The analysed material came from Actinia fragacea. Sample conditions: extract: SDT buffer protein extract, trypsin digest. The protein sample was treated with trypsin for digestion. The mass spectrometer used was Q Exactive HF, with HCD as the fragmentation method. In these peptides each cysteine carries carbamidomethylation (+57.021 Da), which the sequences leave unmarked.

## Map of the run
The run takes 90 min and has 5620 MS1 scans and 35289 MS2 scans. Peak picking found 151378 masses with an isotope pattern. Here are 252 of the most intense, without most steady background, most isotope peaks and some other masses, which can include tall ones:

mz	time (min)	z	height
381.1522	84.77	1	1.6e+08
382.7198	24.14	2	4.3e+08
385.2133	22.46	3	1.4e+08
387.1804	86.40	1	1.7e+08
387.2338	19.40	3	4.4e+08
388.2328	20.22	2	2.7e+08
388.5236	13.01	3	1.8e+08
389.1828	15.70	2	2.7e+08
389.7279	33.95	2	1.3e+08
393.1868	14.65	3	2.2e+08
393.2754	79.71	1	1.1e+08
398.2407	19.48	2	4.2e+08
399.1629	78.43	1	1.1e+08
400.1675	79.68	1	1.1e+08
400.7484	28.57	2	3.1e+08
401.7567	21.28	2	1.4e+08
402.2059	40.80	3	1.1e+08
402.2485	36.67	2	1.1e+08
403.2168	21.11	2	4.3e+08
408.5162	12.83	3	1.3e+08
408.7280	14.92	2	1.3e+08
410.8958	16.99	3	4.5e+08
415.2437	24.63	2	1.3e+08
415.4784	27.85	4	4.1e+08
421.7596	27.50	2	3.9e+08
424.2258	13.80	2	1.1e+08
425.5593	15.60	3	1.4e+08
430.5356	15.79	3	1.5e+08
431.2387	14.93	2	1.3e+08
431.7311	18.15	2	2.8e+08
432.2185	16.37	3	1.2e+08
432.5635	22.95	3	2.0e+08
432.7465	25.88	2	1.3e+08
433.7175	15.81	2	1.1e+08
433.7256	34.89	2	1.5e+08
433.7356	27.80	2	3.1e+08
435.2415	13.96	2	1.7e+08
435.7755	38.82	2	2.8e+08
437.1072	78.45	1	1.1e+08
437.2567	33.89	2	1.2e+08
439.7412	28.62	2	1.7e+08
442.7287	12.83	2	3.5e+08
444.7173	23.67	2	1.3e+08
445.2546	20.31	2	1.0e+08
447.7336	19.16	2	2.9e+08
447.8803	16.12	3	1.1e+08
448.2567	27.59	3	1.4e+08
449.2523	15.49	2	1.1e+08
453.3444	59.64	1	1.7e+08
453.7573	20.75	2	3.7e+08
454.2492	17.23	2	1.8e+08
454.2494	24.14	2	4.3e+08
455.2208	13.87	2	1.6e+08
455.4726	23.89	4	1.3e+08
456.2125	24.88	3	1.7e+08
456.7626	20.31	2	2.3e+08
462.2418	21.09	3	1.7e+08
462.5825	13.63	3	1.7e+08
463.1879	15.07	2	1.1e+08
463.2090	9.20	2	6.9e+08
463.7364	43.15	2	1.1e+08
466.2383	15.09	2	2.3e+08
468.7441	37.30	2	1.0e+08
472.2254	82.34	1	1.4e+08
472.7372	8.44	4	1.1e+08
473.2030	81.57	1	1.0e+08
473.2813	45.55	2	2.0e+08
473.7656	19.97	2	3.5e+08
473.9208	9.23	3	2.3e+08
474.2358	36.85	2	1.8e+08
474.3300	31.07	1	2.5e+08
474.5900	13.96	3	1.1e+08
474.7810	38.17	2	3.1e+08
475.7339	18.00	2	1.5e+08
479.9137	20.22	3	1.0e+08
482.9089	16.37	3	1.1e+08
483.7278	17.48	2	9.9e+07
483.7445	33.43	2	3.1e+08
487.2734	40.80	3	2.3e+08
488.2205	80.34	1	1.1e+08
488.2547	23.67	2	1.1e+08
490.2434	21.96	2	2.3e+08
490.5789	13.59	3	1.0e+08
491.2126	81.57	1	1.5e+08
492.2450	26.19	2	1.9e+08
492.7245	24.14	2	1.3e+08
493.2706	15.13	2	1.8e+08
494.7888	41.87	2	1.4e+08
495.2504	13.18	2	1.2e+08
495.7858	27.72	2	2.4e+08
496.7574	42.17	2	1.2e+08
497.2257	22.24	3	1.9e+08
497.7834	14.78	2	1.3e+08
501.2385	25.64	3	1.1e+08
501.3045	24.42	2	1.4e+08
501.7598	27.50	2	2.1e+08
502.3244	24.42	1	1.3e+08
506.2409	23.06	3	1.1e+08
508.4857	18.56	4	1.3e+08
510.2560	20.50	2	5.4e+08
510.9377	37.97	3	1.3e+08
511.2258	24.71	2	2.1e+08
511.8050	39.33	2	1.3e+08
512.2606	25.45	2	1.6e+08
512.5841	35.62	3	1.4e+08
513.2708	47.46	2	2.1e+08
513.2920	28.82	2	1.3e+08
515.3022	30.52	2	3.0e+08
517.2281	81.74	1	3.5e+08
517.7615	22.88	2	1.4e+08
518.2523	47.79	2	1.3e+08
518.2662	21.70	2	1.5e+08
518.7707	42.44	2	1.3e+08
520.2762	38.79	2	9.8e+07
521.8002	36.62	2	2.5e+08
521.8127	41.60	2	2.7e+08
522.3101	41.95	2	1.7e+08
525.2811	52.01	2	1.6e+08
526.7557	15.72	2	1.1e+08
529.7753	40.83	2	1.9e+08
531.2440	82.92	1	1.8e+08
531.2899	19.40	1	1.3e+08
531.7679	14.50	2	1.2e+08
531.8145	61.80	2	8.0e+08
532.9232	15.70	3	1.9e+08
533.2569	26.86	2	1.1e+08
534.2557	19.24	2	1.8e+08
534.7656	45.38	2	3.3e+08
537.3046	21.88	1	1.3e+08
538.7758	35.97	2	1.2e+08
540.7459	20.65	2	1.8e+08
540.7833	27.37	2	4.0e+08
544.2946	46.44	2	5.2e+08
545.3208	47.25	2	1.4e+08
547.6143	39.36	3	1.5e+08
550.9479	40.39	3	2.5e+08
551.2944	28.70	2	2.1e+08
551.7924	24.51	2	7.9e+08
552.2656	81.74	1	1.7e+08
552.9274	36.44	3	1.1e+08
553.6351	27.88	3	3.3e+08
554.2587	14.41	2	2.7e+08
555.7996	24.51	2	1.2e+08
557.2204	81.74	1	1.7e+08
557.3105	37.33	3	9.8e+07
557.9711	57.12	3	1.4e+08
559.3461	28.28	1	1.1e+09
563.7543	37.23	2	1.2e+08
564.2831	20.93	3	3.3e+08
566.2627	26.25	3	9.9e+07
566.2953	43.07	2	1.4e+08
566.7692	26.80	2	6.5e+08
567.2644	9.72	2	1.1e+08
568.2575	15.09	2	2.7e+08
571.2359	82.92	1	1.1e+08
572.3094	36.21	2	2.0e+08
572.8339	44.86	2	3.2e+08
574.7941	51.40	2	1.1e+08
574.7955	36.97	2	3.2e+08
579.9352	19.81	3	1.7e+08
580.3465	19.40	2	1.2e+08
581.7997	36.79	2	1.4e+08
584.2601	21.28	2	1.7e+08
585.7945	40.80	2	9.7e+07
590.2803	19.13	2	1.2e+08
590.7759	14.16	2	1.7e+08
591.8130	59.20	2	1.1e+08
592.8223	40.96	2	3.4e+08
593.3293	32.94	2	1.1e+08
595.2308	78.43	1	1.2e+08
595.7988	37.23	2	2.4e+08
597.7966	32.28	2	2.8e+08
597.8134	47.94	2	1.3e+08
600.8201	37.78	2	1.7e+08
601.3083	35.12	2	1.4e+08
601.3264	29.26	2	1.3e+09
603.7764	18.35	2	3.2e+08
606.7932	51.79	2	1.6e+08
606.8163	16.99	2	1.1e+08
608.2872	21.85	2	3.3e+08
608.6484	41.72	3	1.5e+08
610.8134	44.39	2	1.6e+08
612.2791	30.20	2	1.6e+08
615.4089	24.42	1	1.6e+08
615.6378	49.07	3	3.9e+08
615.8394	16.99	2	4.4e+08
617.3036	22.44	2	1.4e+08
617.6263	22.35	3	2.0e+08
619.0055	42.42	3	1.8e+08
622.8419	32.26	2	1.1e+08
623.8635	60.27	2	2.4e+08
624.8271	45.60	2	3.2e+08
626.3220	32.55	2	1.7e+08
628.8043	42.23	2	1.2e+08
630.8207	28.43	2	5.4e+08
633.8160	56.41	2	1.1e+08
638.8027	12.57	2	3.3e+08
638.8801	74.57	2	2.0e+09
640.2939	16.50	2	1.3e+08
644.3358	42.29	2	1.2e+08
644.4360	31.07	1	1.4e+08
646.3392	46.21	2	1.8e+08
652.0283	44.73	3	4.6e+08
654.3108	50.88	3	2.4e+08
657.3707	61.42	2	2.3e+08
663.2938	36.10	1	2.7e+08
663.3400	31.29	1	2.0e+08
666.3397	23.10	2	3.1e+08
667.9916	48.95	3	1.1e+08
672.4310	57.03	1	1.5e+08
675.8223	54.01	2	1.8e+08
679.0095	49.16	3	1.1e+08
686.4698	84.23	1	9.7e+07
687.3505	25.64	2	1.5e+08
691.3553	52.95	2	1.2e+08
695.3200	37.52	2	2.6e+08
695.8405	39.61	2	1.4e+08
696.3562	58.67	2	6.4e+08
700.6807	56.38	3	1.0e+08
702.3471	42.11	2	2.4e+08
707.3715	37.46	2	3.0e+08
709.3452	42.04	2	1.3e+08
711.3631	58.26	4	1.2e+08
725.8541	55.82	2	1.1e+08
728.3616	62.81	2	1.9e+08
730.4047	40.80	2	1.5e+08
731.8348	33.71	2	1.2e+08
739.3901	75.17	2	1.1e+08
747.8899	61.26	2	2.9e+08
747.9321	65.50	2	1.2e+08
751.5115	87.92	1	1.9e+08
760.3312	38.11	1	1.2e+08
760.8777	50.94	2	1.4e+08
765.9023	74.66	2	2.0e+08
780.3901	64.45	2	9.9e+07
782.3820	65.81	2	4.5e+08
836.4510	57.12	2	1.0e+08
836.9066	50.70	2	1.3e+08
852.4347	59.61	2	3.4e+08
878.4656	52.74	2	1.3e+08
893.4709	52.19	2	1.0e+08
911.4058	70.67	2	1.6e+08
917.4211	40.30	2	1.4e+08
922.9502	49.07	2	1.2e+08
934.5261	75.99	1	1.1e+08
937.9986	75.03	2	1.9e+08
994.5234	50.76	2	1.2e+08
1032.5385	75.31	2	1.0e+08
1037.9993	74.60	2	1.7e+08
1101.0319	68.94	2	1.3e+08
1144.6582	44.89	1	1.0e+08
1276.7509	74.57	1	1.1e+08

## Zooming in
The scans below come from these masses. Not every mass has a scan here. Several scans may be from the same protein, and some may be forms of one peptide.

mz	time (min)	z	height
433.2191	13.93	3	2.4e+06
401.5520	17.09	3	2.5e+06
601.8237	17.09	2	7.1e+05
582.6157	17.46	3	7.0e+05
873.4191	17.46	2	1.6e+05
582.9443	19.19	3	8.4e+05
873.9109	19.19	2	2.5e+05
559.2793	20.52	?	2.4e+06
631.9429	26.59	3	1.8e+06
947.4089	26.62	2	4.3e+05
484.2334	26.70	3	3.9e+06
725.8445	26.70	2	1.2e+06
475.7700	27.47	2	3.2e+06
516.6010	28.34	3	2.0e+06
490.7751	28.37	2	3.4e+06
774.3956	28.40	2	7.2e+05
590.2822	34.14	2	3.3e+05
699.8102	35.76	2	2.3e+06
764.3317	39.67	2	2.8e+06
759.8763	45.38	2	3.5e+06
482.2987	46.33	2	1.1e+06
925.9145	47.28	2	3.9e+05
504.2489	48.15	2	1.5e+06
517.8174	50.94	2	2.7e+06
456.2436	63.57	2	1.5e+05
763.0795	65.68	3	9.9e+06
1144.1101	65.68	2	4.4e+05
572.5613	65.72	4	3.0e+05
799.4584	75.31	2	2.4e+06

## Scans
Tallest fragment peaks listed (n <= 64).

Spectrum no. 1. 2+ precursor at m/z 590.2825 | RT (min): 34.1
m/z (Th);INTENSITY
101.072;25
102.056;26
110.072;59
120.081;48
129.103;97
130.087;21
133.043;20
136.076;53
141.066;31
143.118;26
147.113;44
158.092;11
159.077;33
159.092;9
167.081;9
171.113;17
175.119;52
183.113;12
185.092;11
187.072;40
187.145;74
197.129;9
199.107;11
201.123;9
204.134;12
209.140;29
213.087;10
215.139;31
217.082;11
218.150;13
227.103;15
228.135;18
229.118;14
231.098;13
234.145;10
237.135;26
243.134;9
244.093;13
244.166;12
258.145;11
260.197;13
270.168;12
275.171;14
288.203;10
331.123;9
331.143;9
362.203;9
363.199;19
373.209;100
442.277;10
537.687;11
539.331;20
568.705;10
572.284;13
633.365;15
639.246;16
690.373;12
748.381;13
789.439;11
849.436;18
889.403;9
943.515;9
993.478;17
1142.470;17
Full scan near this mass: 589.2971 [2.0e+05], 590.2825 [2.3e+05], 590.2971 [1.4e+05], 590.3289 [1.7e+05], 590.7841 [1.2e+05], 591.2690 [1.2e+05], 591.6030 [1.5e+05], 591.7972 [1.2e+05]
Assigned peaks: 102.056 = immonium E, 120.081 = immonium F, 129.103 = y1-H2O+, 130.087 = y1-NH3+, 147.113 = y1+, 159.077 = a2+, 187.072 = b2+, 244.093 = b3+, 258.145 = y2-H2O+, 331.123 = b4+, 373.209 = y3+, 633.365 = y5+, 748.381 = y6+, 849.436 = y7+
Best candidate: ADGSTDFLPEK, 0.99
Source protein: Uncharacterized protein LOC116295164 (LOC116295164, A0A6P8I1K6, Actinia tenebrosa)

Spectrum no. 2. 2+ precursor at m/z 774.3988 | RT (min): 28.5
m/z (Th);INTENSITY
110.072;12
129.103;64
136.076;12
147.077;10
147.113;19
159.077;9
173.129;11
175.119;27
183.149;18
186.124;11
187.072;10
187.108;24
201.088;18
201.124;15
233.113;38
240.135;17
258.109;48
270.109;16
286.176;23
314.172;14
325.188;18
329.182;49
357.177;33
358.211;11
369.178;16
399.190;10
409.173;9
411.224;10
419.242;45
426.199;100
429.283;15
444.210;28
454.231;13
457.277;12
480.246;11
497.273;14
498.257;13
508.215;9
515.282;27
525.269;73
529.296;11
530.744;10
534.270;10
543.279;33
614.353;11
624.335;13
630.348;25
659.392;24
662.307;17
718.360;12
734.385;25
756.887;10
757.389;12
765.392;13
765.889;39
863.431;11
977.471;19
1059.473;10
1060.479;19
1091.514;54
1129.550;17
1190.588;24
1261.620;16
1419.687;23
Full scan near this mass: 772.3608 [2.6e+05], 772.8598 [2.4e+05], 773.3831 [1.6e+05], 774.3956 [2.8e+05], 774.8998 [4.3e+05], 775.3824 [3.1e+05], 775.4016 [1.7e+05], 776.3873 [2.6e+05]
Assigned peaks: 175.119 = y1+, 186.124 = b2+, 329.182 = internal-GTAV, 358.211 = b4+, 399.190 = b8-NH3++, 419.242 = y3+, 429.283 = a5+, 444.210 = internal-NESI, 457.277 = b5+, 534.270 = y4+, 734.385 = y6+, 765.392 = precursor-H2O++, 765.889 = precursor-NH3++, 863.431 = y7+, 977.471 = y8+, 1091.514 = y9+, 1129.550 = b11+, 1190.588 = y10+, 1261.620 = y11+, 1419.687 = y13+
Best candidate: KGTAVNNESIDIMR, 0.99
Source protein: Uncharacterized protein LOC116295164 (LOC116295164, A0A6P8I1K6, Actinia tenebrosa)

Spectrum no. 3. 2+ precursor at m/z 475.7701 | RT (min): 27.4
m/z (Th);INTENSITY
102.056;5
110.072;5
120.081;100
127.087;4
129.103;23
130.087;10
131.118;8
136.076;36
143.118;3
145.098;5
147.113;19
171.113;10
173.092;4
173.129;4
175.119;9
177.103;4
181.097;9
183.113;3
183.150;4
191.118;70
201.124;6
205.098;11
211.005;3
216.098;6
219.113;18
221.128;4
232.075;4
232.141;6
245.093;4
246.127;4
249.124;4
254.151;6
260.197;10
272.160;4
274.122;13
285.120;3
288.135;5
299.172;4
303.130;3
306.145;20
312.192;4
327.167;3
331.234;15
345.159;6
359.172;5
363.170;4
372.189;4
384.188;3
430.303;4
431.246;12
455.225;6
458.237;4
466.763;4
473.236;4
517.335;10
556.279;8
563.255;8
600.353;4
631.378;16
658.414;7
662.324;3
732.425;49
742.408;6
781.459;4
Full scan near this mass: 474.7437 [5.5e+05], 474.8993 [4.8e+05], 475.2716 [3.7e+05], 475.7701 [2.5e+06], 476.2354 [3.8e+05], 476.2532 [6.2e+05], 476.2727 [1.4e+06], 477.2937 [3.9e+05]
Assigned peaks: 120.081 = immonium F, 129.103 = y1-H2O+, 130.087 = y1-NH3+, 143.118 = internal-VA-CO, 147.113 = y1+, 171.113 = internal-VA, 191.118 = a2+, 216.098 = internal-TN, 219.113 = b2+, 221.128 = internal-FT-CO, 249.124 = internal-FT, 260.197 = y2+, 285.120 = internal-TNS-H2O, 303.130 = internal-TNS, 331.234 = y3+, 345.159 = internal-FTN-H2O, 363.170 = internal-FTN, 372.189 = internal-NSVA, 430.303 = y4+, 431.246 = y8-H2O++, 466.763 = precursor-H2O++, 517.335 = y5+, 631.378 = y6+, 732.425 = y7+
Best candidate: AFTNSVALK, 0.99
Source protein: Uncharacterized protein LOC116306472 isoform X1 (LOC116306472, A0A6P8J2W0, Actinia tenebrosa)

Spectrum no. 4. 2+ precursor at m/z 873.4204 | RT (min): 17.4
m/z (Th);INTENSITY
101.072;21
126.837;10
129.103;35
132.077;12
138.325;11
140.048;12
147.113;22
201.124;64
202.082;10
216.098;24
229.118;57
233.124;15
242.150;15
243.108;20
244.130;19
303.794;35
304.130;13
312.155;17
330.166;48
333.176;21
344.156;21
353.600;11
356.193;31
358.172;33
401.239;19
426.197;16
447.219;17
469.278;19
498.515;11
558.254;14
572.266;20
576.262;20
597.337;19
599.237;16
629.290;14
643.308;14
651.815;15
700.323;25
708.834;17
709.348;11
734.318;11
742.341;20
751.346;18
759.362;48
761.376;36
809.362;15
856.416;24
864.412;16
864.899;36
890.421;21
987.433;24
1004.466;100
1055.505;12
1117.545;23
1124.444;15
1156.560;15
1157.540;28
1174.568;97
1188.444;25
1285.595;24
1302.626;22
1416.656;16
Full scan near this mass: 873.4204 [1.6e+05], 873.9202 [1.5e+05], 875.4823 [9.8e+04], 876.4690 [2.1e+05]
Assigned peaks: 101.072 = immonium Q, 129.103 = y1-H2O+, 147.113 = y1+, 201.124 = a2+, 216.098 = internal-TN, 229.118 = b2+, 243.108 = internal-NQ, 312.155 = b3-H2O+, 330.166 = b3+, 333.176 = y3+, 344.156 = internal-TNQ, 426.197 = b4-H2O+, 447.219 = y4+, 558.254 = y5-H2O+, 572.266 = b5+, 576.262 = y5+, 629.290 = b6+, 643.308 = y12-NH3++, 651.815 = y12++, 700.323 = y13-NH3++, 708.834 = y13++, 759.362 = y14++, 761.376 = y7+, 856.416 = b8+, 864.412 = precursor-H2O++, 864.899 = precursor-NH3++, 890.421 = y8+, 987.433 = y9-NH3+, 1004.466 = y9+, 1117.545 = y10+, 1156.560 = y11-H2O+, 1157.540 = y11-NH3+, 1174.568 = y11+, 1285.595 = y12-NH3+, 1302.626 = y12+, 1416.656 = y13+
Best candidate: DITNQGINEGKENGEK, 0.99
Source protein: a variant or close relative of Uncharacterized protein LOC116306472 isoform X1 (LOC116306472, A0A6P8J2W0, Actinia tenebrosa)

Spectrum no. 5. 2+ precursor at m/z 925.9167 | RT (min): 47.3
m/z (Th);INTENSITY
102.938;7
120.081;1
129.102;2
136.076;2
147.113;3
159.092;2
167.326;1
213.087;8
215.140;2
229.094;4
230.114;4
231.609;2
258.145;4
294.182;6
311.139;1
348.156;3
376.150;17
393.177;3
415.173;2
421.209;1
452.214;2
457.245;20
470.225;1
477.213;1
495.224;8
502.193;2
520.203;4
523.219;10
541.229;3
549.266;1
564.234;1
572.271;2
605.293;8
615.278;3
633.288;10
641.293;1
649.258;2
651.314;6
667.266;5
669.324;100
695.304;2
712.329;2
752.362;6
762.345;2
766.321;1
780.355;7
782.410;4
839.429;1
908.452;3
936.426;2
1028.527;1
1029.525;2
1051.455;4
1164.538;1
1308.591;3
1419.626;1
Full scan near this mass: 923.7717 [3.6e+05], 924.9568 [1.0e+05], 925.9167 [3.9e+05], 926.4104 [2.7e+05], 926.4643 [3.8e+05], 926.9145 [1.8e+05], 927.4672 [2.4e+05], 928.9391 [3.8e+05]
Assigned peaks: 129.102 = y1-H2O+, 147.113 = y1+, 159.092 = immonium W, 229.094 = b2+, 415.173 = b3+, 766.321 = y6+, 936.426 = y8+, 1051.455 = y9+, 1164.538 = y10+, 1308.591 = y12+, 1419.626 = y13-NH3+
Best candidate: NNWQGSLDGLVCECAK, 0.90
Source protein: Uncharacterized protein LOC116308316 (LOC116308316, A0A6P8J3H8, Actinia tenebrosa)

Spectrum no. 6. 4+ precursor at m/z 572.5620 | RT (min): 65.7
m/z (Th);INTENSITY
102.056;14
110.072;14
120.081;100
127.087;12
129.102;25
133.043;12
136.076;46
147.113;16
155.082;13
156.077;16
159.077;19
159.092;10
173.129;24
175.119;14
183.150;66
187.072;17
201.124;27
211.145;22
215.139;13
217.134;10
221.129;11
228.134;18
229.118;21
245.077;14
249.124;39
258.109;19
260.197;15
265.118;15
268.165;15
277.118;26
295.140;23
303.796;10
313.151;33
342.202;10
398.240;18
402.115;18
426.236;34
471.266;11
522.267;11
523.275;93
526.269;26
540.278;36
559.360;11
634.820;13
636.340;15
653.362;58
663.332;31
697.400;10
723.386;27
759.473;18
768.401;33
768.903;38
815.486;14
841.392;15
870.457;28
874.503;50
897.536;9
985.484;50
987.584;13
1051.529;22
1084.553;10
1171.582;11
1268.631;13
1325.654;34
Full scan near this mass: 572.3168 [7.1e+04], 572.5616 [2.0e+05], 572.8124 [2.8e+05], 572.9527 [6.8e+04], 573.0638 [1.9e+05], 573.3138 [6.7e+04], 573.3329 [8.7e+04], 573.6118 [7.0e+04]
Assigned peaks: 110.072 = immonium H, 120.081 = immonium F, 127.087 = internal-GP-CO, 155.082 = internal-GP, 173.129 = internal-SL-CO, 175.119 = y1+, 183.150 = internal-PI-CO, 201.124 = internal-SL, 211.145 = internal-PI, 228.134 = b2+, 268.165 = internal-PIG, 295.140 = internal-NPT-H2O, 313.151 = internal-NPT, 398.240 = a4+, 426.236 = b4+, 522.267 = b5-H2O+, 523.275 = y4+, 540.278 = b5+, 634.820 = y11++, 636.340 = b6-NH3+, 653.362 = b6+, 663.332 = y12++, 723.386 = y6+, 768.401 = y14++, 768.903 = y14++ M+1, 870.457 = y7+, 985.484 = y8+, 1084.553 = y9+, 1171.582 = y10+, 1268.631 = y11+, 1325.654 = y12+
Best candidate: INPTNIVPIGPSVDFSLPHNR, 0.99
Source protein: Uncharacterized protein LOC116295164 (LOC116295164, A0A6P8I1K6, Actinia tenebrosa)

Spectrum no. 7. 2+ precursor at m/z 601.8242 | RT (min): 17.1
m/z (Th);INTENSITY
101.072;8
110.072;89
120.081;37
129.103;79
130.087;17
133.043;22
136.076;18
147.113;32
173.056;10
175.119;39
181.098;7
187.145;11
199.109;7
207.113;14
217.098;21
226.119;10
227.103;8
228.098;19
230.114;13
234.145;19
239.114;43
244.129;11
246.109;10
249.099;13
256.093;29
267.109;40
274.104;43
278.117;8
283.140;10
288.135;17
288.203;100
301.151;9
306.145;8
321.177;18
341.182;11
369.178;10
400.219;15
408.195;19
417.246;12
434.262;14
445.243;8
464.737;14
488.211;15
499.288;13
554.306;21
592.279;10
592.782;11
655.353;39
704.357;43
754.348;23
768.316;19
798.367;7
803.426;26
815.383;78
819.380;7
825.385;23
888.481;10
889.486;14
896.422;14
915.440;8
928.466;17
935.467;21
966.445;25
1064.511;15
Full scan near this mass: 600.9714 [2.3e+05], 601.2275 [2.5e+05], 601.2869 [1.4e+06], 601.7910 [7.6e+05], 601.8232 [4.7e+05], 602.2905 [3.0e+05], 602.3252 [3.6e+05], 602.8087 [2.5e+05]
Assigned peaks: 129.103 = a2+, 175.119 = y1+, 244.129 = a3+, 288.203 = y2+, 301.151 = internal-GDK, 400.219 = b4+, 499.288 = b5+, 704.357 = y6+, 803.426 = y7+, 915.440 = b9+
Best candidate: VGDKVTEADIR, 0.55
Source protein: Uncharacterized protein LOC116295164 (LOC116295164, A0A6P8I1K6, Actinia tenebrosa), if the peptide is right

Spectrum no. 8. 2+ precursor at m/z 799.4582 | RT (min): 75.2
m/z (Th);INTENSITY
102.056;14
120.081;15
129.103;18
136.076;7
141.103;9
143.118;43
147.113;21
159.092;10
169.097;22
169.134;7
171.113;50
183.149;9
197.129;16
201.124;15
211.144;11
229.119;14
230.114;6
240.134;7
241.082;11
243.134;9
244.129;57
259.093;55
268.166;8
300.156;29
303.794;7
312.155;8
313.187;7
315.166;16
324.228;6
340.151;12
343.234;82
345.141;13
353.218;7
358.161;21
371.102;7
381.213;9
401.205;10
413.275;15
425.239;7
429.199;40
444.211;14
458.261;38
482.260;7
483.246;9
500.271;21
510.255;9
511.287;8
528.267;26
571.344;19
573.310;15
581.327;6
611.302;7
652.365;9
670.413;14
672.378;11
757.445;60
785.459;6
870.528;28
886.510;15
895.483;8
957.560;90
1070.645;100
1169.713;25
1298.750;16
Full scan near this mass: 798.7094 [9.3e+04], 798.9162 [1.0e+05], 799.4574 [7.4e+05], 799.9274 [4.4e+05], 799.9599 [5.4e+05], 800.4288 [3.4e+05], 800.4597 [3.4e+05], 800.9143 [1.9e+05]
Assigned peaks: 102.056 = immonium E, 129.103 = y1-H2O+, 143.118 = a2+, 147.113 = y1+, 169.134 = internal-PV-CO, 171.113 = b2+, 197.129 = internal-PV, 201.124 = internal-IS, 229.119 = internal-EV, 241.082 = internal-EE-H2O, 243.134 = internal-LE, 259.093 = internal-EE, 300.156 = b3+, 312.155 = internal-DPV, 340.151 = internal-EEV-H2O, 343.234 = y3+, 358.161 = internal-EEV, 401.205 = a4+, 413.275 = internal-VISI, 425.239 = internal-VLDP, 429.199 = b4+, 458.261 = y4+, 500.271 = a5+, 510.255 = b5-H2O+, 528.267 = b5+, 571.344 = y5+, 670.413 = y6+, 757.445 = y7+, 870.528 = y8+, 957.560 = y9+, 1070.645 = y10+, 1169.713 = y11+, 1298.750 = y12+
Best candidate: GLEEVISISVLDPVK, 0.99
Source protein: Uncharacterized protein LOC116295164 (LOC116295164, A0A6P8I1K6, Actinia tenebrosa)

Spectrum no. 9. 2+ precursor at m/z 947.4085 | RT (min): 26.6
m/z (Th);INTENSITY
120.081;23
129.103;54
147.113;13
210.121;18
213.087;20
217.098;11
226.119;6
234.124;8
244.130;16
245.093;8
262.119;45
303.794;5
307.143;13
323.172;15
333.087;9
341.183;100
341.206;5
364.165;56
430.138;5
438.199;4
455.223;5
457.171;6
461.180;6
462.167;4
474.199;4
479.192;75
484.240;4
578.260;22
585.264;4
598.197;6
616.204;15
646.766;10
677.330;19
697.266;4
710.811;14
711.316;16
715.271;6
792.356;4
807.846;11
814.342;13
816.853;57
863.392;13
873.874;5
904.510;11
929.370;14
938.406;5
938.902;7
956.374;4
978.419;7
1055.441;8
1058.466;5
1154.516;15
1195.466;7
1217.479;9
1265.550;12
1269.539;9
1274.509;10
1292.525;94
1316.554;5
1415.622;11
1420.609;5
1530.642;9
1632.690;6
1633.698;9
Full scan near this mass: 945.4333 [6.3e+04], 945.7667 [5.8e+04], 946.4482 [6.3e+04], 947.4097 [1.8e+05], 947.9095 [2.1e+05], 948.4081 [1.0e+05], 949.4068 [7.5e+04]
Assigned peaks: 120.081 = immonium F, 129.103 = y1-H2O+, 147.113 = y1+, 213.087 = internal-PD, 234.124 = a2+, 244.130 = internal-DK, 245.093 = b2-NH3+, 262.119 = b2+, 307.143 = y2+, 333.087 = internal-GCD, 341.183 = internal-PDK, 364.165 = y3+, 430.138 = internal-PGCD, 455.223 = internal-NPDK, 457.171 = b4-NH3+, 461.180 = y4-H2O+, 462.167 = y4-NH3+, 474.199 = b4+, 479.192 = y4+, 578.260 = y5+, 585.264 = b5-NH3+, 616.204 = internal-PGCDAD, 646.766 = y12++, 677.330 = y6+, 710.811 = y13++, 711.316 = y13++ M+1, 792.356 = y7+, 807.846 = y15-H2O++, 816.853 = y15++, 863.392 = y8+, 873.874 = y16++, 938.406 = precursor-H2O++, 938.902 = precursor-NH3++, 978.419 = y9+, 1195.466 = y11+, 1217.479 = b11+, 1274.509 = y12-H2O+, 1292.525 = y12+, 1316.554 = b12+, 1415.622 = b13+, 1420.609 = y13+, 1530.642 = b14+, 1632.690 = y15+, 1633.698 = y15+ M+1
Best candidate: FNPDKPGCDADVVN(deam)GCK, 0.99
Source protein: Uncharacterized protein LOC116295164 (LOC116295164, A0A6P8I1K6, Actinia tenebrosa)

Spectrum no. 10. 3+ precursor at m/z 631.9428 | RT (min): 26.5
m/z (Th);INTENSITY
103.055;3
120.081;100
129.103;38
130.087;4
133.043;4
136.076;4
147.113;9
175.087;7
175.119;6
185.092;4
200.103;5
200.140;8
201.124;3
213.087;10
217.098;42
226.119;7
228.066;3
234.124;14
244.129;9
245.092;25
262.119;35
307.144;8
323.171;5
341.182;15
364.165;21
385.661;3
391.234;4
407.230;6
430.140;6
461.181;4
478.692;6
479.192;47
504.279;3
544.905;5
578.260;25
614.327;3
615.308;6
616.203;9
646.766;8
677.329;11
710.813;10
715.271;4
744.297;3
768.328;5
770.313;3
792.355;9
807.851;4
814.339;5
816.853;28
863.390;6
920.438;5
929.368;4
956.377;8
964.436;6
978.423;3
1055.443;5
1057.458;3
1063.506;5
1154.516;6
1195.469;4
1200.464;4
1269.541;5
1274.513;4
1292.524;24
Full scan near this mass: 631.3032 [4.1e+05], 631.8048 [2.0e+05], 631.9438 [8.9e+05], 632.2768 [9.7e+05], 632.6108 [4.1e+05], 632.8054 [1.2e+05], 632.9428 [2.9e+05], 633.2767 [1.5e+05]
The same neutral mass as scan 9, in a different charge state and at about the same time. Shared peaks include scan 9's y7+, y8+, y9+, y11+, y12+, y12++, y13++ and y15++.
Assigned peaks: 120.081 = immonium F, 129.103 = y1-H2O+, 130.087 = y1-NH3+, 133.043 = immonium C(cam), 147.113 = y1+, 185.092 = internal-PD-CO, 213.087 = internal-PD, 234.124 = a2+, 244.129 = internal-DK, 245.092 = b2-NH3+, 262.119 = b2+, 307.144 = y2+, 341.182 = internal-PDK, 364.165 = y3+, 430.140 = internal-PGCD, 461.181 = y4-H2O+, 479.192 = y4+, 544.905 = y15+++, 578.260 = y5+, 616.203 = internal-PGCDAD, 646.766 = y12++, 677.329 = y6+, 710.813 = y13++, 768.328 = y14++, 792.355 = y7+, 807.851 = y15-H2O++, 816.853 = y15++, 863.390 = y8+, 978.423 = y9+, 1195.469 = y11+, 1200.464 = b11-NH3+, 1274.513 = y12-H2O+, 1292.524 = y12+
Best candidate: FNPDKPGCDADVVN(deam)GCK, 0.99
Source protein: Uncharacterized protein LOC116295164 (LOC116295164, A0A6P8I1K6, Actinia tenebrosa)

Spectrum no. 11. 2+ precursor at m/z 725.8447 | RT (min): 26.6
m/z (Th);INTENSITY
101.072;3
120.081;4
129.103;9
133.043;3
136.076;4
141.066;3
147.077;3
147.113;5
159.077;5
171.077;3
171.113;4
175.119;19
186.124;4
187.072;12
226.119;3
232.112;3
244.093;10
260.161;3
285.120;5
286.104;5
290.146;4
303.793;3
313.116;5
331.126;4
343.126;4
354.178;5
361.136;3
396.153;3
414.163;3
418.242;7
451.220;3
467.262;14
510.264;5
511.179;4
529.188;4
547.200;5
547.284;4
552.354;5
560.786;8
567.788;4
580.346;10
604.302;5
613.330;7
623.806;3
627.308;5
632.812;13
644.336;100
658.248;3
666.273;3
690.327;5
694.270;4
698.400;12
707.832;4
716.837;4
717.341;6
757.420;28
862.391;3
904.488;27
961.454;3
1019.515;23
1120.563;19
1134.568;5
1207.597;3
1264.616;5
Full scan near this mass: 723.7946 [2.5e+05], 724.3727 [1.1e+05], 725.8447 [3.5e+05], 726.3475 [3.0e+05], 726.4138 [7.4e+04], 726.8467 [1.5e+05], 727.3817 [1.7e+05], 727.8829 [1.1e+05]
Compared with scan 1, this peptide measures about 271.12 Da heavier. The peaks in common include that scan's b2+, b3+ and b4+. Moved by the same mass: that scan's y1+ to 418.242 (y3+ here), y3+ to 644.336 (y5+ here), y5+ to 904.488 (y7+ here), y6+ to 1019.515 (y8+ here), y7+ to 1120.563 (y9+ here).
Assigned peaks: 120.081 = immonium F, 159.077 = a2+, 175.119 = y1+, 187.072 = b2+, 244.093 = b3+, 290.146 = y2+, 313.116 = b4-H2O+, 331.126 = b4+, 361.136 = internal-DGST, 414.163 = b5-H2O+, 418.242 = y3+, 510.264 = y8++, 529.188 = b6-H2O+, 547.200 = b6+, 547.284 = y4+, 560.786 = y9++, 604.302 = y10++, 623.806 = y11-H2O++, 627.308 = y5-NH3+, 632.812 = y11++, 644.336 = y5+, 666.273 = a7+, 690.327 = y12++, 694.270 = b7+, 716.837 = precursor-H2O++, 717.341 = precursor-H2O++ M+1, 757.420 = y6+, 904.488 = y7+, 1019.515 = y8+, 1120.563 = y9+, 1207.597 = y10+, 1264.616 = y11+
Best candidate: ADGSTDFLPEKDR, 0.99
Source protein: Uncharacterized protein LOC116295164 (LOC116295164, A0A6P8I1K6, Actinia tenebrosa)

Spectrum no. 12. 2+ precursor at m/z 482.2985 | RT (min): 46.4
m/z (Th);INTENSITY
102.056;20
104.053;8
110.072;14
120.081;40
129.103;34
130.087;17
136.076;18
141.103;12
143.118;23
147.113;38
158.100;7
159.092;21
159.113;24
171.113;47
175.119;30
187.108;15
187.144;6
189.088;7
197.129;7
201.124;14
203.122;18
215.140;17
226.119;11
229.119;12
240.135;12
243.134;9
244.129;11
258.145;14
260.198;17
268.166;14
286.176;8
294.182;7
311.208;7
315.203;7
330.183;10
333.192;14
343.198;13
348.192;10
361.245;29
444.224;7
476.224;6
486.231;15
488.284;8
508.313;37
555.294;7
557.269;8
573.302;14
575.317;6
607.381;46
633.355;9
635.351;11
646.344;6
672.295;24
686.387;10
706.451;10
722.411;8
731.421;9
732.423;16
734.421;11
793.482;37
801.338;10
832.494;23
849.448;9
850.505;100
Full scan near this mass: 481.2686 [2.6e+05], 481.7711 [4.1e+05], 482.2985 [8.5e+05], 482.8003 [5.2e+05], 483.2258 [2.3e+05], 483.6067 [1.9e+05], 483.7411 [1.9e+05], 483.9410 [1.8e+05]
Assigned peaks: 120.081 = immonium F, 129.103 = y1-H2O+, 130.087 = y1-NH3+, 143.118 = a2+, 147.113 = y1+, 159.113 = internal-SV-CO, 171.113 = b2+, 187.108 = internal-SV, 187.144 = internal-TI-CO, 197.129 = internal-TI-H2O, 215.140 = internal-TI, 226.119 = internal-GSV-H2O, 240.135 = b3-H2O+, 244.129 = internal-GSV, 258.145 = b3+, 260.198 = y2+, 268.166 = internal-SVV-H2O, 286.176 = internal-SVV, 330.183 = internal-VFT-H2O, 343.198 = internal-GSVV, 348.192 = internal-VFT, 361.245 = y3+, 508.313 = y4+, 607.381 = y5+, 686.387 = b7-H2O+, 706.451 = y6+, 793.482 = y7+, 832.494 = y8-H2O+, 850.505 = y8+
Best candidate: IGSVVFTIK, 0.99
Source protein: Uncharacterized protein LOC116306472 isoform X1 (LOC116306472, A0A6P8J2W0, Actinia tenebrosa)

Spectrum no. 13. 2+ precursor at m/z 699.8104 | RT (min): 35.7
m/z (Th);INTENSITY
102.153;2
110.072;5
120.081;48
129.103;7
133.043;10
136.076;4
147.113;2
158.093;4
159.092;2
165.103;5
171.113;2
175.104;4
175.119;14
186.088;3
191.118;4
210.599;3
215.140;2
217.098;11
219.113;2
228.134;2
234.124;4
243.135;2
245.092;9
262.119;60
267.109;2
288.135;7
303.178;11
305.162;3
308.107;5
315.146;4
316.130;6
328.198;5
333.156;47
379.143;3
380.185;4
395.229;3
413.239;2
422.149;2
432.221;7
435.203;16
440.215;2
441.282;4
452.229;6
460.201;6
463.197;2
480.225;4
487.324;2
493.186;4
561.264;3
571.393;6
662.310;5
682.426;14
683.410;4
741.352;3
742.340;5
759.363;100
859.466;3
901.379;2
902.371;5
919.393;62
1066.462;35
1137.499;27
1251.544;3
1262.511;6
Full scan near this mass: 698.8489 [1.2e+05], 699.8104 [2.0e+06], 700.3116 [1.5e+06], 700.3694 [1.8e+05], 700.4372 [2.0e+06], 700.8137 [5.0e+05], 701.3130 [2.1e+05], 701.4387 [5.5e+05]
Assigned peaks: 120.081 = immonium F, 133.043 = immonium C(cam), 158.093 = y1-NH3+, 175.119 = y1+, 186.088 = internal-NA, 191.118 = internal-AF-CO, 219.113 = internal-AF, 234.124 = a2+, 245.092 = b2-NH3+, 262.119 = b2+, 303.178 = y2+, 305.162 = a3+, 308.107 = internal-FC, 315.146 = b3-H2O+, 316.130 = b3-NH3+, 333.156 = b3+, 379.143 = internal-AFC, 380.185 = y6++, 432.221 = y3+, 452.229 = a4+, 460.201 = y7++, 463.197 = b4-NH3+, 480.225 = b4+, 493.186 = internal-NAFC, 561.264 = y4+, 662.310 = y5+, 741.352 = y6-H2O+, 742.340 = y6-NH3+, 759.363 = y6+, 901.379 = y7-H2O+, 902.371 = y7-NH3+, 919.393 = y7+, 1066.462 = y8+, 1137.499 = y9+, 1251.544 = y10+
Best candidate: FNAFCPTEEQR, 0.99
Source protein: Uncharacterized protein LOC116295164 (LOC116295164, A0A6P8I1K6, Actinia tenebrosa)

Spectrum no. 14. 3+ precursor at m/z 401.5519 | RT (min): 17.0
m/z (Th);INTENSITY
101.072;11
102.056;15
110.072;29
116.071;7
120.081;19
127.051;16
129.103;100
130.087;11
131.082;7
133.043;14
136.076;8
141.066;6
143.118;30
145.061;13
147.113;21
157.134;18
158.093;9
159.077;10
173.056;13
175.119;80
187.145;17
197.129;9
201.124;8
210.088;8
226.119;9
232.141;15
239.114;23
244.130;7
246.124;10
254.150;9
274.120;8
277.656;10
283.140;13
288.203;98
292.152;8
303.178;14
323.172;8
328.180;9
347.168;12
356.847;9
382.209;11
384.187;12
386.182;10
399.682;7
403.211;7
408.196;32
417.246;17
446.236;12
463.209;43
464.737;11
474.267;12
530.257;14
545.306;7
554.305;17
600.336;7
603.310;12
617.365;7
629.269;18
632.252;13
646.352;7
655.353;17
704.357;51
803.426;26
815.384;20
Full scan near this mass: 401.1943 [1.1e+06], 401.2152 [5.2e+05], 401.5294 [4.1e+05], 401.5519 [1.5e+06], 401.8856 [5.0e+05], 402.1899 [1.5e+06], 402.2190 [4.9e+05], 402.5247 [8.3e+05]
Assigned peaks: 102.056 = immonium E, 129.103 = a2+, 158.093 = y1-NH3+, 175.119 = y1+, 244.130 = a3+, 288.203 = y2+, 382.209 = b4-H2O+, 474.267 = y4+, 600.336 = b6+, 603.310 = y5+, 704.357 = y6+, 803.426 = y7+
Best candidate: VGDKVTEADIR, 0.99
Source protein: Uncharacterized protein LOC116295164 (LOC116295164, A0A6P8I1K6, Actinia tenebrosa)

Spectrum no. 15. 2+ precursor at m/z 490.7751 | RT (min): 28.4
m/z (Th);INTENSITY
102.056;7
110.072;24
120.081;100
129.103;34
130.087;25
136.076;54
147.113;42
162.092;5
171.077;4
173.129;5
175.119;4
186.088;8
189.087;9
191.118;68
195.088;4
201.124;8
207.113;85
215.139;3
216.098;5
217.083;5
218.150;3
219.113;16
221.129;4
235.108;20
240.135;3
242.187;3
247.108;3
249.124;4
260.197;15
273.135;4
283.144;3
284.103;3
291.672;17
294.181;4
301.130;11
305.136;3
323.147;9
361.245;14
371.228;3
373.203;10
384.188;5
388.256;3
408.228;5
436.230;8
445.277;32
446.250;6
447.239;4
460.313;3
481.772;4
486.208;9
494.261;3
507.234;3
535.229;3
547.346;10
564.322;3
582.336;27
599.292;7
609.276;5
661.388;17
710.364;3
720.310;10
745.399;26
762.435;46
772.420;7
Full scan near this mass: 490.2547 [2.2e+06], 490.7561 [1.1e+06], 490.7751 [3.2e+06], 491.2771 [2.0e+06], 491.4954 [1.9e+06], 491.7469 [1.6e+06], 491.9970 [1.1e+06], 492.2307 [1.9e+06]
Assigned peaks: 120.081 = immonium F, 129.103 = y1-H2O+, 130.087 = y1-NH3+, 147.113 = y1+, 173.129 = internal-VT-CO, 191.118 = a2+, 201.124 = internal-VT, 215.139 = internal-TL, 216.098 = internal-TN, 219.113 = b2+, 221.129 = internal-FT-CO, 242.187 = y2-H2O+, 249.124 = internal-FT, 260.197 = y2+, 361.245 = y3+, 446.250 = y8-H2O++, 460.313 = y4+, 481.772 = precursor-H2O++, 547.346 = y5+, 661.388 = y6+, 762.435 = y7+
Best candidate: AFTNSVTLK, 0.99
Source protein: a variant or close relative of Uncharacterized protein LOC116306472 isoform X1 (LOC116306472, A0A6P8J2W0, Actinia tenebrosa)

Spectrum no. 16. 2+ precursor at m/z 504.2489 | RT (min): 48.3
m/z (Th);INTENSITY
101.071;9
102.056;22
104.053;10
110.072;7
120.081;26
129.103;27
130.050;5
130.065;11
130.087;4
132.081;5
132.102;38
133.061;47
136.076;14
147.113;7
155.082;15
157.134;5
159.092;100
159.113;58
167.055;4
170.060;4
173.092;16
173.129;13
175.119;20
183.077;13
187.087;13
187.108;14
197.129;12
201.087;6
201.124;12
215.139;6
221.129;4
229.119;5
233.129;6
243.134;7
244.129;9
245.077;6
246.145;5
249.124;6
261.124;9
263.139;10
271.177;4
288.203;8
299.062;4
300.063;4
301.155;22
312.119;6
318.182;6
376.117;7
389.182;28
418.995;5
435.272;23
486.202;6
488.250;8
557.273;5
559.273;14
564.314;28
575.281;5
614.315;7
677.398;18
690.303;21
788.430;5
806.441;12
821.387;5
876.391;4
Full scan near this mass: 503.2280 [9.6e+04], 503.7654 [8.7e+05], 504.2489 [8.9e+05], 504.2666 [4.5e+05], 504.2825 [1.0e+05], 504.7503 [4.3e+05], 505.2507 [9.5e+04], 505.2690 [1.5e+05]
Assigned peaks: 102.056 = immonium E, 104.053 = immonium M, 132.102 = y1+, 159.092 = immonium W, 159.113 = a2+, 187.108 = b2+, 318.182 = y2+, 376.117 = internal-DEM, 559.273 = b5+, 821.387 = y6+, 876.391 = b7+
Best candidate: SVKDEMWI, 0.95
Source protein: Uncharacterized protein LOC116306472 isoform X1 (LOC116306472, A0A6P8J2W0, Actinia tenebrosa)

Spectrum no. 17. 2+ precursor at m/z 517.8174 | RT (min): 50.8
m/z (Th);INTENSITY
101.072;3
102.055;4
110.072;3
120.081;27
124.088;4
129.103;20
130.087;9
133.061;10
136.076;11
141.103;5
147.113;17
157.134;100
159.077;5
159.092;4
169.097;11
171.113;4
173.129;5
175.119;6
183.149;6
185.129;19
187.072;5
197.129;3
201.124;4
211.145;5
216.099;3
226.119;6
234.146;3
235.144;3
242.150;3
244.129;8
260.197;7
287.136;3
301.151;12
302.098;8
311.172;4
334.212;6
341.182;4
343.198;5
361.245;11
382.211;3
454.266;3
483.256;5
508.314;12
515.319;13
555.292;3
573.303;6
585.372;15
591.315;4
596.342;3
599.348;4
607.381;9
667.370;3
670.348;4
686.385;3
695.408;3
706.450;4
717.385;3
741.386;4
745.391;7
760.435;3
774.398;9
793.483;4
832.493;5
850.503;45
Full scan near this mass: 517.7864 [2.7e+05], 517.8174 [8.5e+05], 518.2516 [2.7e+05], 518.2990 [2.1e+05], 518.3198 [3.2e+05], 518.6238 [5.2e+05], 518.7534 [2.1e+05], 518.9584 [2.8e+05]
Against scan 12, this peptide measures about 71.04 Da heavier. Shared peaks include that scan's y1+, y2+, y3+, y4+, y5+, y6+, y7+ and y8+. Shifted by that mass: scan 12's b2+ to 242.150 (b3+ here).
Assigned peaks: 120.081 = immonium F, 129.103 = y1-H2O+, 130.087 = y1-NH3+, 147.113 = y1+, 157.134 = a2+, 171.113 = internal-IG, 185.129 = b2+, 226.119 = internal-GSV-H2O, 242.150 = b3+, 244.129 = internal-GSV, 260.197 = y2+, 311.172 = b4-H2O+, 343.198 = internal-GSVV, 361.245 = y3+, 508.314 = y4+, 607.381 = y5+, 706.450 = y6+, 793.483 = y7+, 832.493 = y8-H2O+, 850.503 = y8+
Best candidate: AIGSVVFTIK, 0.99
Source protein: Uncharacterized protein LOC116306472 isoform X1 (LOC116306472, A0A6P8J2W0, Actinia tenebrosa)

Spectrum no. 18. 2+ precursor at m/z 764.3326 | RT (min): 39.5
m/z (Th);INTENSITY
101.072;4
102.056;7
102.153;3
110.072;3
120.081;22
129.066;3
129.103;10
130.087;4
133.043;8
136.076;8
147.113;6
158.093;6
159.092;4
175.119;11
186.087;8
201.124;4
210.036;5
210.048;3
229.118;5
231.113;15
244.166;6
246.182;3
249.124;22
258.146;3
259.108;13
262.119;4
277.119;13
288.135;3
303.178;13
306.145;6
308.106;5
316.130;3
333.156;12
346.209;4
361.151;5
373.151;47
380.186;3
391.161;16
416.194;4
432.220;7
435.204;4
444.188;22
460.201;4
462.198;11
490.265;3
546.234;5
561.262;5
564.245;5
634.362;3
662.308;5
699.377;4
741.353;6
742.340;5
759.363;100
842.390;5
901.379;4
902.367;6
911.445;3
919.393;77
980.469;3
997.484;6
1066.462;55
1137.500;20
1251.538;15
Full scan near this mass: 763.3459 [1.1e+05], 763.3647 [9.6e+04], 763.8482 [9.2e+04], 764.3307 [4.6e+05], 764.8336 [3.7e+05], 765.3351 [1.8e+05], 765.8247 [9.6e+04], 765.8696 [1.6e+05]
Relative to scan 13, this peptide measures about 129.04 Da heavier. Shared peaks include scan 13's y5+, y6+, y6++, y7+, y7++, y8+, y9+ and y10+. Shifted by that mass: scan 13's b2+ to 391.161 (b3+ here), b3+ to 462.198 (b4+ here).
Assigned peaks: 101.072 = immonium Q, 102.056 = a1+, 120.081 = immonium F, 133.043 = immonium C(cam), 158.093 = y1-NH3+, 175.119 = y1+, 186.087 = internal-NA, 249.124 = a2+, 259.108 = b2-H2O+, 262.119 = internal-FN, 277.119 = b2+, 303.178 = y2+, 308.106 = internal-FC, 333.156 = internal-FNA, 373.151 = b3-H2O+, 380.186 = y6++, 391.161 = b3+, 432.220 = y3+, 444.188 = b4-H2O+, 460.201 = y7++, 462.198 = b4+, 561.262 = y4+, 662.308 = y5+, 741.353 = y6-H2O+, 742.340 = y6-NH3+, 759.363 = y6+, 901.379 = y7-H2O+, 902.367 = y7-NH3+, 919.393 = y7+, 1066.462 = y8+, 1137.500 = y9+, 1251.538 = y10+
Best candidate: EFNAFCPTEEQR, 0.99
Source protein: Uncharacterized protein LOC116295164 (LOC116295164, A0A6P8I1K6, Actinia tenebrosa)

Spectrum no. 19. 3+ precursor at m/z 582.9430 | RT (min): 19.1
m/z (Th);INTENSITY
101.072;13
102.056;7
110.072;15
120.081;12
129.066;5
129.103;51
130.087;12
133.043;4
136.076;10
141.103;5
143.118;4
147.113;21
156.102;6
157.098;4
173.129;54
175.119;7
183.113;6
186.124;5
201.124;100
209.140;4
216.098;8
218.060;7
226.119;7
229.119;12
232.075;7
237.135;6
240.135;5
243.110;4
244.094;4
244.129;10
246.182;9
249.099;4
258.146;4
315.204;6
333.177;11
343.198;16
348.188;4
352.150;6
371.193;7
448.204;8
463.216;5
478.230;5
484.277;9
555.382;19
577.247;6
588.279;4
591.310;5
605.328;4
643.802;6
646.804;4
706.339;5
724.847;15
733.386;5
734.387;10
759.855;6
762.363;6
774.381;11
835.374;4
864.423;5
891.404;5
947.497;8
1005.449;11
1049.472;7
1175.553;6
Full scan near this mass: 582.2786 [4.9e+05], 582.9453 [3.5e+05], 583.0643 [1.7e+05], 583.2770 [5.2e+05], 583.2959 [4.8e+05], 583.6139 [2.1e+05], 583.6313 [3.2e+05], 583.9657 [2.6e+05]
Against scan 4, the neutral mass is about 0.98 Da heavier. The peaks in common include that scan's b2+, y1+ and y3+. Moved by the same mass: scan 4's y4+ to 448.204, y5+ to 577.247, y7+ to 762.363, y8+ to 891.404, y9+ to 1005.449.
Assigned peaks: 101.072 = immonium Q, 102.056 = immonium E, 129.103 = y1-H2O+, 130.087 = y1-NH3+, 147.113 = y1+, 201.124 = a2+, 229.119 = b2+, 258.146 = y2-H2O+, 333.177 = y3+, 448.204 = y4+, 577.247 = y5+, 588.279 = y11++, 643.802 = y12-NH3++, 759.855 = y14++, 762.363 = y7+, 891.404 = y8+, 1005.449 = y9+, 1175.553 = y11+
Best candidate: DITNQGINEGKEN(deam)GEK, 0.99
Source protein: a variant or close relative of Uncharacterized protein LOC116306472 isoform X1 (LOC116306472, A0A6P8J2W0, Actinia tenebrosa)

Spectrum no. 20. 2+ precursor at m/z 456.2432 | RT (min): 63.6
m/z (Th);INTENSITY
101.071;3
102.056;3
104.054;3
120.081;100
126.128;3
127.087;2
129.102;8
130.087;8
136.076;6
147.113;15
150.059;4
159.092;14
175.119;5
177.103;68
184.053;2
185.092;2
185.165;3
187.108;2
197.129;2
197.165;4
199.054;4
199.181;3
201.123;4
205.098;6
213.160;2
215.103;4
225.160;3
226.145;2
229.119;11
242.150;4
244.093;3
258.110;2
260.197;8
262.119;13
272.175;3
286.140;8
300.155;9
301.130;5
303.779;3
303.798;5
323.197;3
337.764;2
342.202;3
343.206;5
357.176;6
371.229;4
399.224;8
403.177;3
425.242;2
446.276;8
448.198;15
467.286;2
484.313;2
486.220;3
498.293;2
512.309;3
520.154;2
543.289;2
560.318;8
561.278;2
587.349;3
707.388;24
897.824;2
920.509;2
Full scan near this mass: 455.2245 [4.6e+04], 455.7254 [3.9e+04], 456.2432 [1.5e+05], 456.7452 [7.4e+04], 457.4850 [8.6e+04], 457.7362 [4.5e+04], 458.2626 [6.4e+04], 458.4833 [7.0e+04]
Assigned peaks: 120.081 = immonium F, 129.102 = y1-H2O+, 130.087 = y1-NH3+, 147.113 = y1+, 159.092 = immonium W, 177.103 = a2+, 205.098 = b2+, 260.197 = y2+, 262.119 = internal-FN, 301.130 = internal-NW, 446.276 = y3+, 448.198 = b4-H2O+, 543.289 = y4-NH3+, 560.318 = y4+, 561.278 = internal-FNWI, 707.388 = y5+
Best candidate: GFFNWIK, 0.98
Source protein: Uncharacterized protein LOC116295164 (LOC116295164, A0A6P8I1K6, Actinia tenebrosa)

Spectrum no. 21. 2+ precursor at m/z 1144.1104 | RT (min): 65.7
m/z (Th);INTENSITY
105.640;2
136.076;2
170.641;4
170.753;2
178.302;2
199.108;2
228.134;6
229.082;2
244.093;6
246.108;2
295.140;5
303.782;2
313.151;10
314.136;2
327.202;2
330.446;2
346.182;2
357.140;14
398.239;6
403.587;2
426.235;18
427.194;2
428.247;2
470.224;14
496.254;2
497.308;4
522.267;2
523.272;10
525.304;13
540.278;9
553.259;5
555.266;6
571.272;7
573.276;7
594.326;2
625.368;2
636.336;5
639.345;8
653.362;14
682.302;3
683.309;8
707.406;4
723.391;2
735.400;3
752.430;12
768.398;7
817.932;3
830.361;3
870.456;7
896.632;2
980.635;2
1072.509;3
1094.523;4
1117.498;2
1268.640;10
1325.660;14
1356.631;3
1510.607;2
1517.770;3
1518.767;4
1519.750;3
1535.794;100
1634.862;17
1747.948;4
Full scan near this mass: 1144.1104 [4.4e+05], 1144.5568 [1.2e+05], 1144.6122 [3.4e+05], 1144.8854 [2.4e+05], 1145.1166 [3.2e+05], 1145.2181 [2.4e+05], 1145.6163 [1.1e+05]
Same neutral mass as scan 6, at another charge and at about the same time. Shared peaks include that scan's b5+, b6+, y4+, y6+, y7+, y11+, y12+ and y14++.
Assigned peaks: 199.108 = internal-PT, 228.134 = b2+, 295.140 = internal-NPT-H2O, 313.151 = internal-NPT, 327.202 = internal-NIV, 398.239 = a4+, 426.235 = b4+, 427.194 = internal-NPTN, 522.267 = b5-H2O+, 523.272 = y4+, 525.304 = internal-PTNIV, 540.278 = b5+, 625.368 = a6+, 636.336 = b6-NH3+, 653.362 = b6+, 723.391 = y6+, 735.400 = b7-NH3+, 752.430 = b7+, 768.398 = y14++, 817.932 = y15++, 870.456 = y7+, 1268.640 = y11+, 1325.660 = y12+, 1518.767 = y14-NH3+, 1535.794 = y14+, 1634.862 = y15+, 1747.948 = y16+
Best candidate: INPTNIVPIGPSVDFSLPHNR, 0.90
Source protein: Uncharacterized protein LOC116295164 (LOC116295164, A0A6P8I1K6, Actinia tenebrosa)

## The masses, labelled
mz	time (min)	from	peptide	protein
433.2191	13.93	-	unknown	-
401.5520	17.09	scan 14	VGDKVTEADIR	Uncharacterized protein LOC116295164 (A0A6P8I1K6)
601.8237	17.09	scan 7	VGDKVTEADIR (uncertain)	Uncharacterized protein LOC116295164 (A0A6P8I1K6), if the peptide is right
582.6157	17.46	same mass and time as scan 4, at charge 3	DITNQGINEGKENGEK	a variant or close relative of Uncharacterized protein LOC116306472 isoform X1 (A0A6P8J2W0)
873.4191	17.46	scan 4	DITNQGINEGKENGEK	a variant or close relative of Uncharacterized protein LOC116306472 isoform X1 (A0A6P8J2W0)
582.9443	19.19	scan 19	DITNQGINEGKEN(deam)GEK	a variant or close relative of Uncharacterized protein LOC116306472 isoform X1 (A0A6P8J2W0)
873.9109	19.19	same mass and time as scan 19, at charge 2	DITNQGINEGKEN(deam)GEK	a variant or close relative of Uncharacterized protein LOC116306472 isoform X1 (A0A6P8J2W0)
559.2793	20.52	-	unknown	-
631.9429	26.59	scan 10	FNPDKPGCDADVVN(deam)GCK	Uncharacterized protein LOC116295164 (A0A6P8I1K6)
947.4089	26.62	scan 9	FNPDKPGCDADVVN(deam)GCK	Uncharacterized protein LOC116295164 (A0A6P8I1K6)
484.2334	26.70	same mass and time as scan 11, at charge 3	ADGSTDFLPEKDR	Uncharacterized protein LOC116295164 (A0A6P8I1K6)
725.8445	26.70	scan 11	ADGSTDFLPEKDR	Uncharacterized protein LOC116295164 (A0A6P8I1K6)
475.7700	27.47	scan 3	AFTNSVALK	Uncharacterized protein LOC116306472 isoform X1 (A0A6P8J2W0)
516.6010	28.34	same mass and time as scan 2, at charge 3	KGTAVNNESIDIMR	Uncharacterized protein LOC116295164 (A0A6P8I1K6)
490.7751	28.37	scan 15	AFTNSVTLK	a variant or close relative of Uncharacterized protein LOC116306472 isoform X1 (A0A6P8J2W0)
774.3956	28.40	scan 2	KGTAVNNESIDIMR	Uncharacterized protein LOC116295164 (A0A6P8I1K6)
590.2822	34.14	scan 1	ADGSTDFLPEK	Uncharacterized protein LOC116295164 (A0A6P8I1K6)
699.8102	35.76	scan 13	FNAFCPTEEQR	Uncharacterized protein LOC116295164 (A0A6P8I1K6)
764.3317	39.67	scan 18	EFNAFCPTEEQR	Uncharacterized protein LOC116295164 (A0A6P8I1K6)
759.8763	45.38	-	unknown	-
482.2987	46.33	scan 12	IGSVVFTIK	Uncharacterized protein LOC116306472 isoform X1 (A0A6P8J2W0)
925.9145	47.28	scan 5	NNWQGSLDGLVCECAK	Uncharacterized protein LOC116308316 (A0A6P8J3H8)
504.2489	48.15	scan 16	SVKDEMWI	Uncharacterized protein LOC116306472 isoform X1 (A0A6P8J2W0)
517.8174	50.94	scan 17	AIGSVVFTIK	Uncharacterized protein LOC116306472 isoform X1 (A0A6P8J2W0)
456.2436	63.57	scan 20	GFFNWIK	Uncharacterized protein LOC116295164 (A0A6P8I1K6)
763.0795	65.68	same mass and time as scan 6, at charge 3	INPTNIVPIGPSVDFSLPHNR	Uncharacterized protein LOC116295164 (A0A6P8I1K6)
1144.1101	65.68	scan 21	INPTNIVPIGPSVDFSLPHNR	Uncharacterized protein LOC116295164 (A0A6P8I1K6)
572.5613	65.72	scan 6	INPTNIVPIGPSVDFSLPHNR	Uncharacterized protein LOC116295164 (A0A6P8I1K6)
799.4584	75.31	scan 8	GLEEVISISVLDPVK	Uncharacterized protein LOC116295164 (A0A6P8I1K6)

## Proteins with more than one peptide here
- Scans 1, 2, 6, 8, 9, 10, 11, 13, 14, 18, 20 and 21: 10 peptides of Uncharacterized protein LOC116295164 (LOC116295164, A0A6P8I1K6, Actinia tenebrosa). These scans cover residues 4-23, 46-60, 68-84, 111-124, 129-140, 205-215 and 277-297 of its 300 residues. Scan 7 may belong here too.
- Scans 3, 4, 12, 15, 16, 17 and 19: 6 peptides of Uncharacterized protein LOC116306472 isoform X1 (LOC116306472, A0A6P8J2W0, Actinia tenebrosa) or of its close relatives.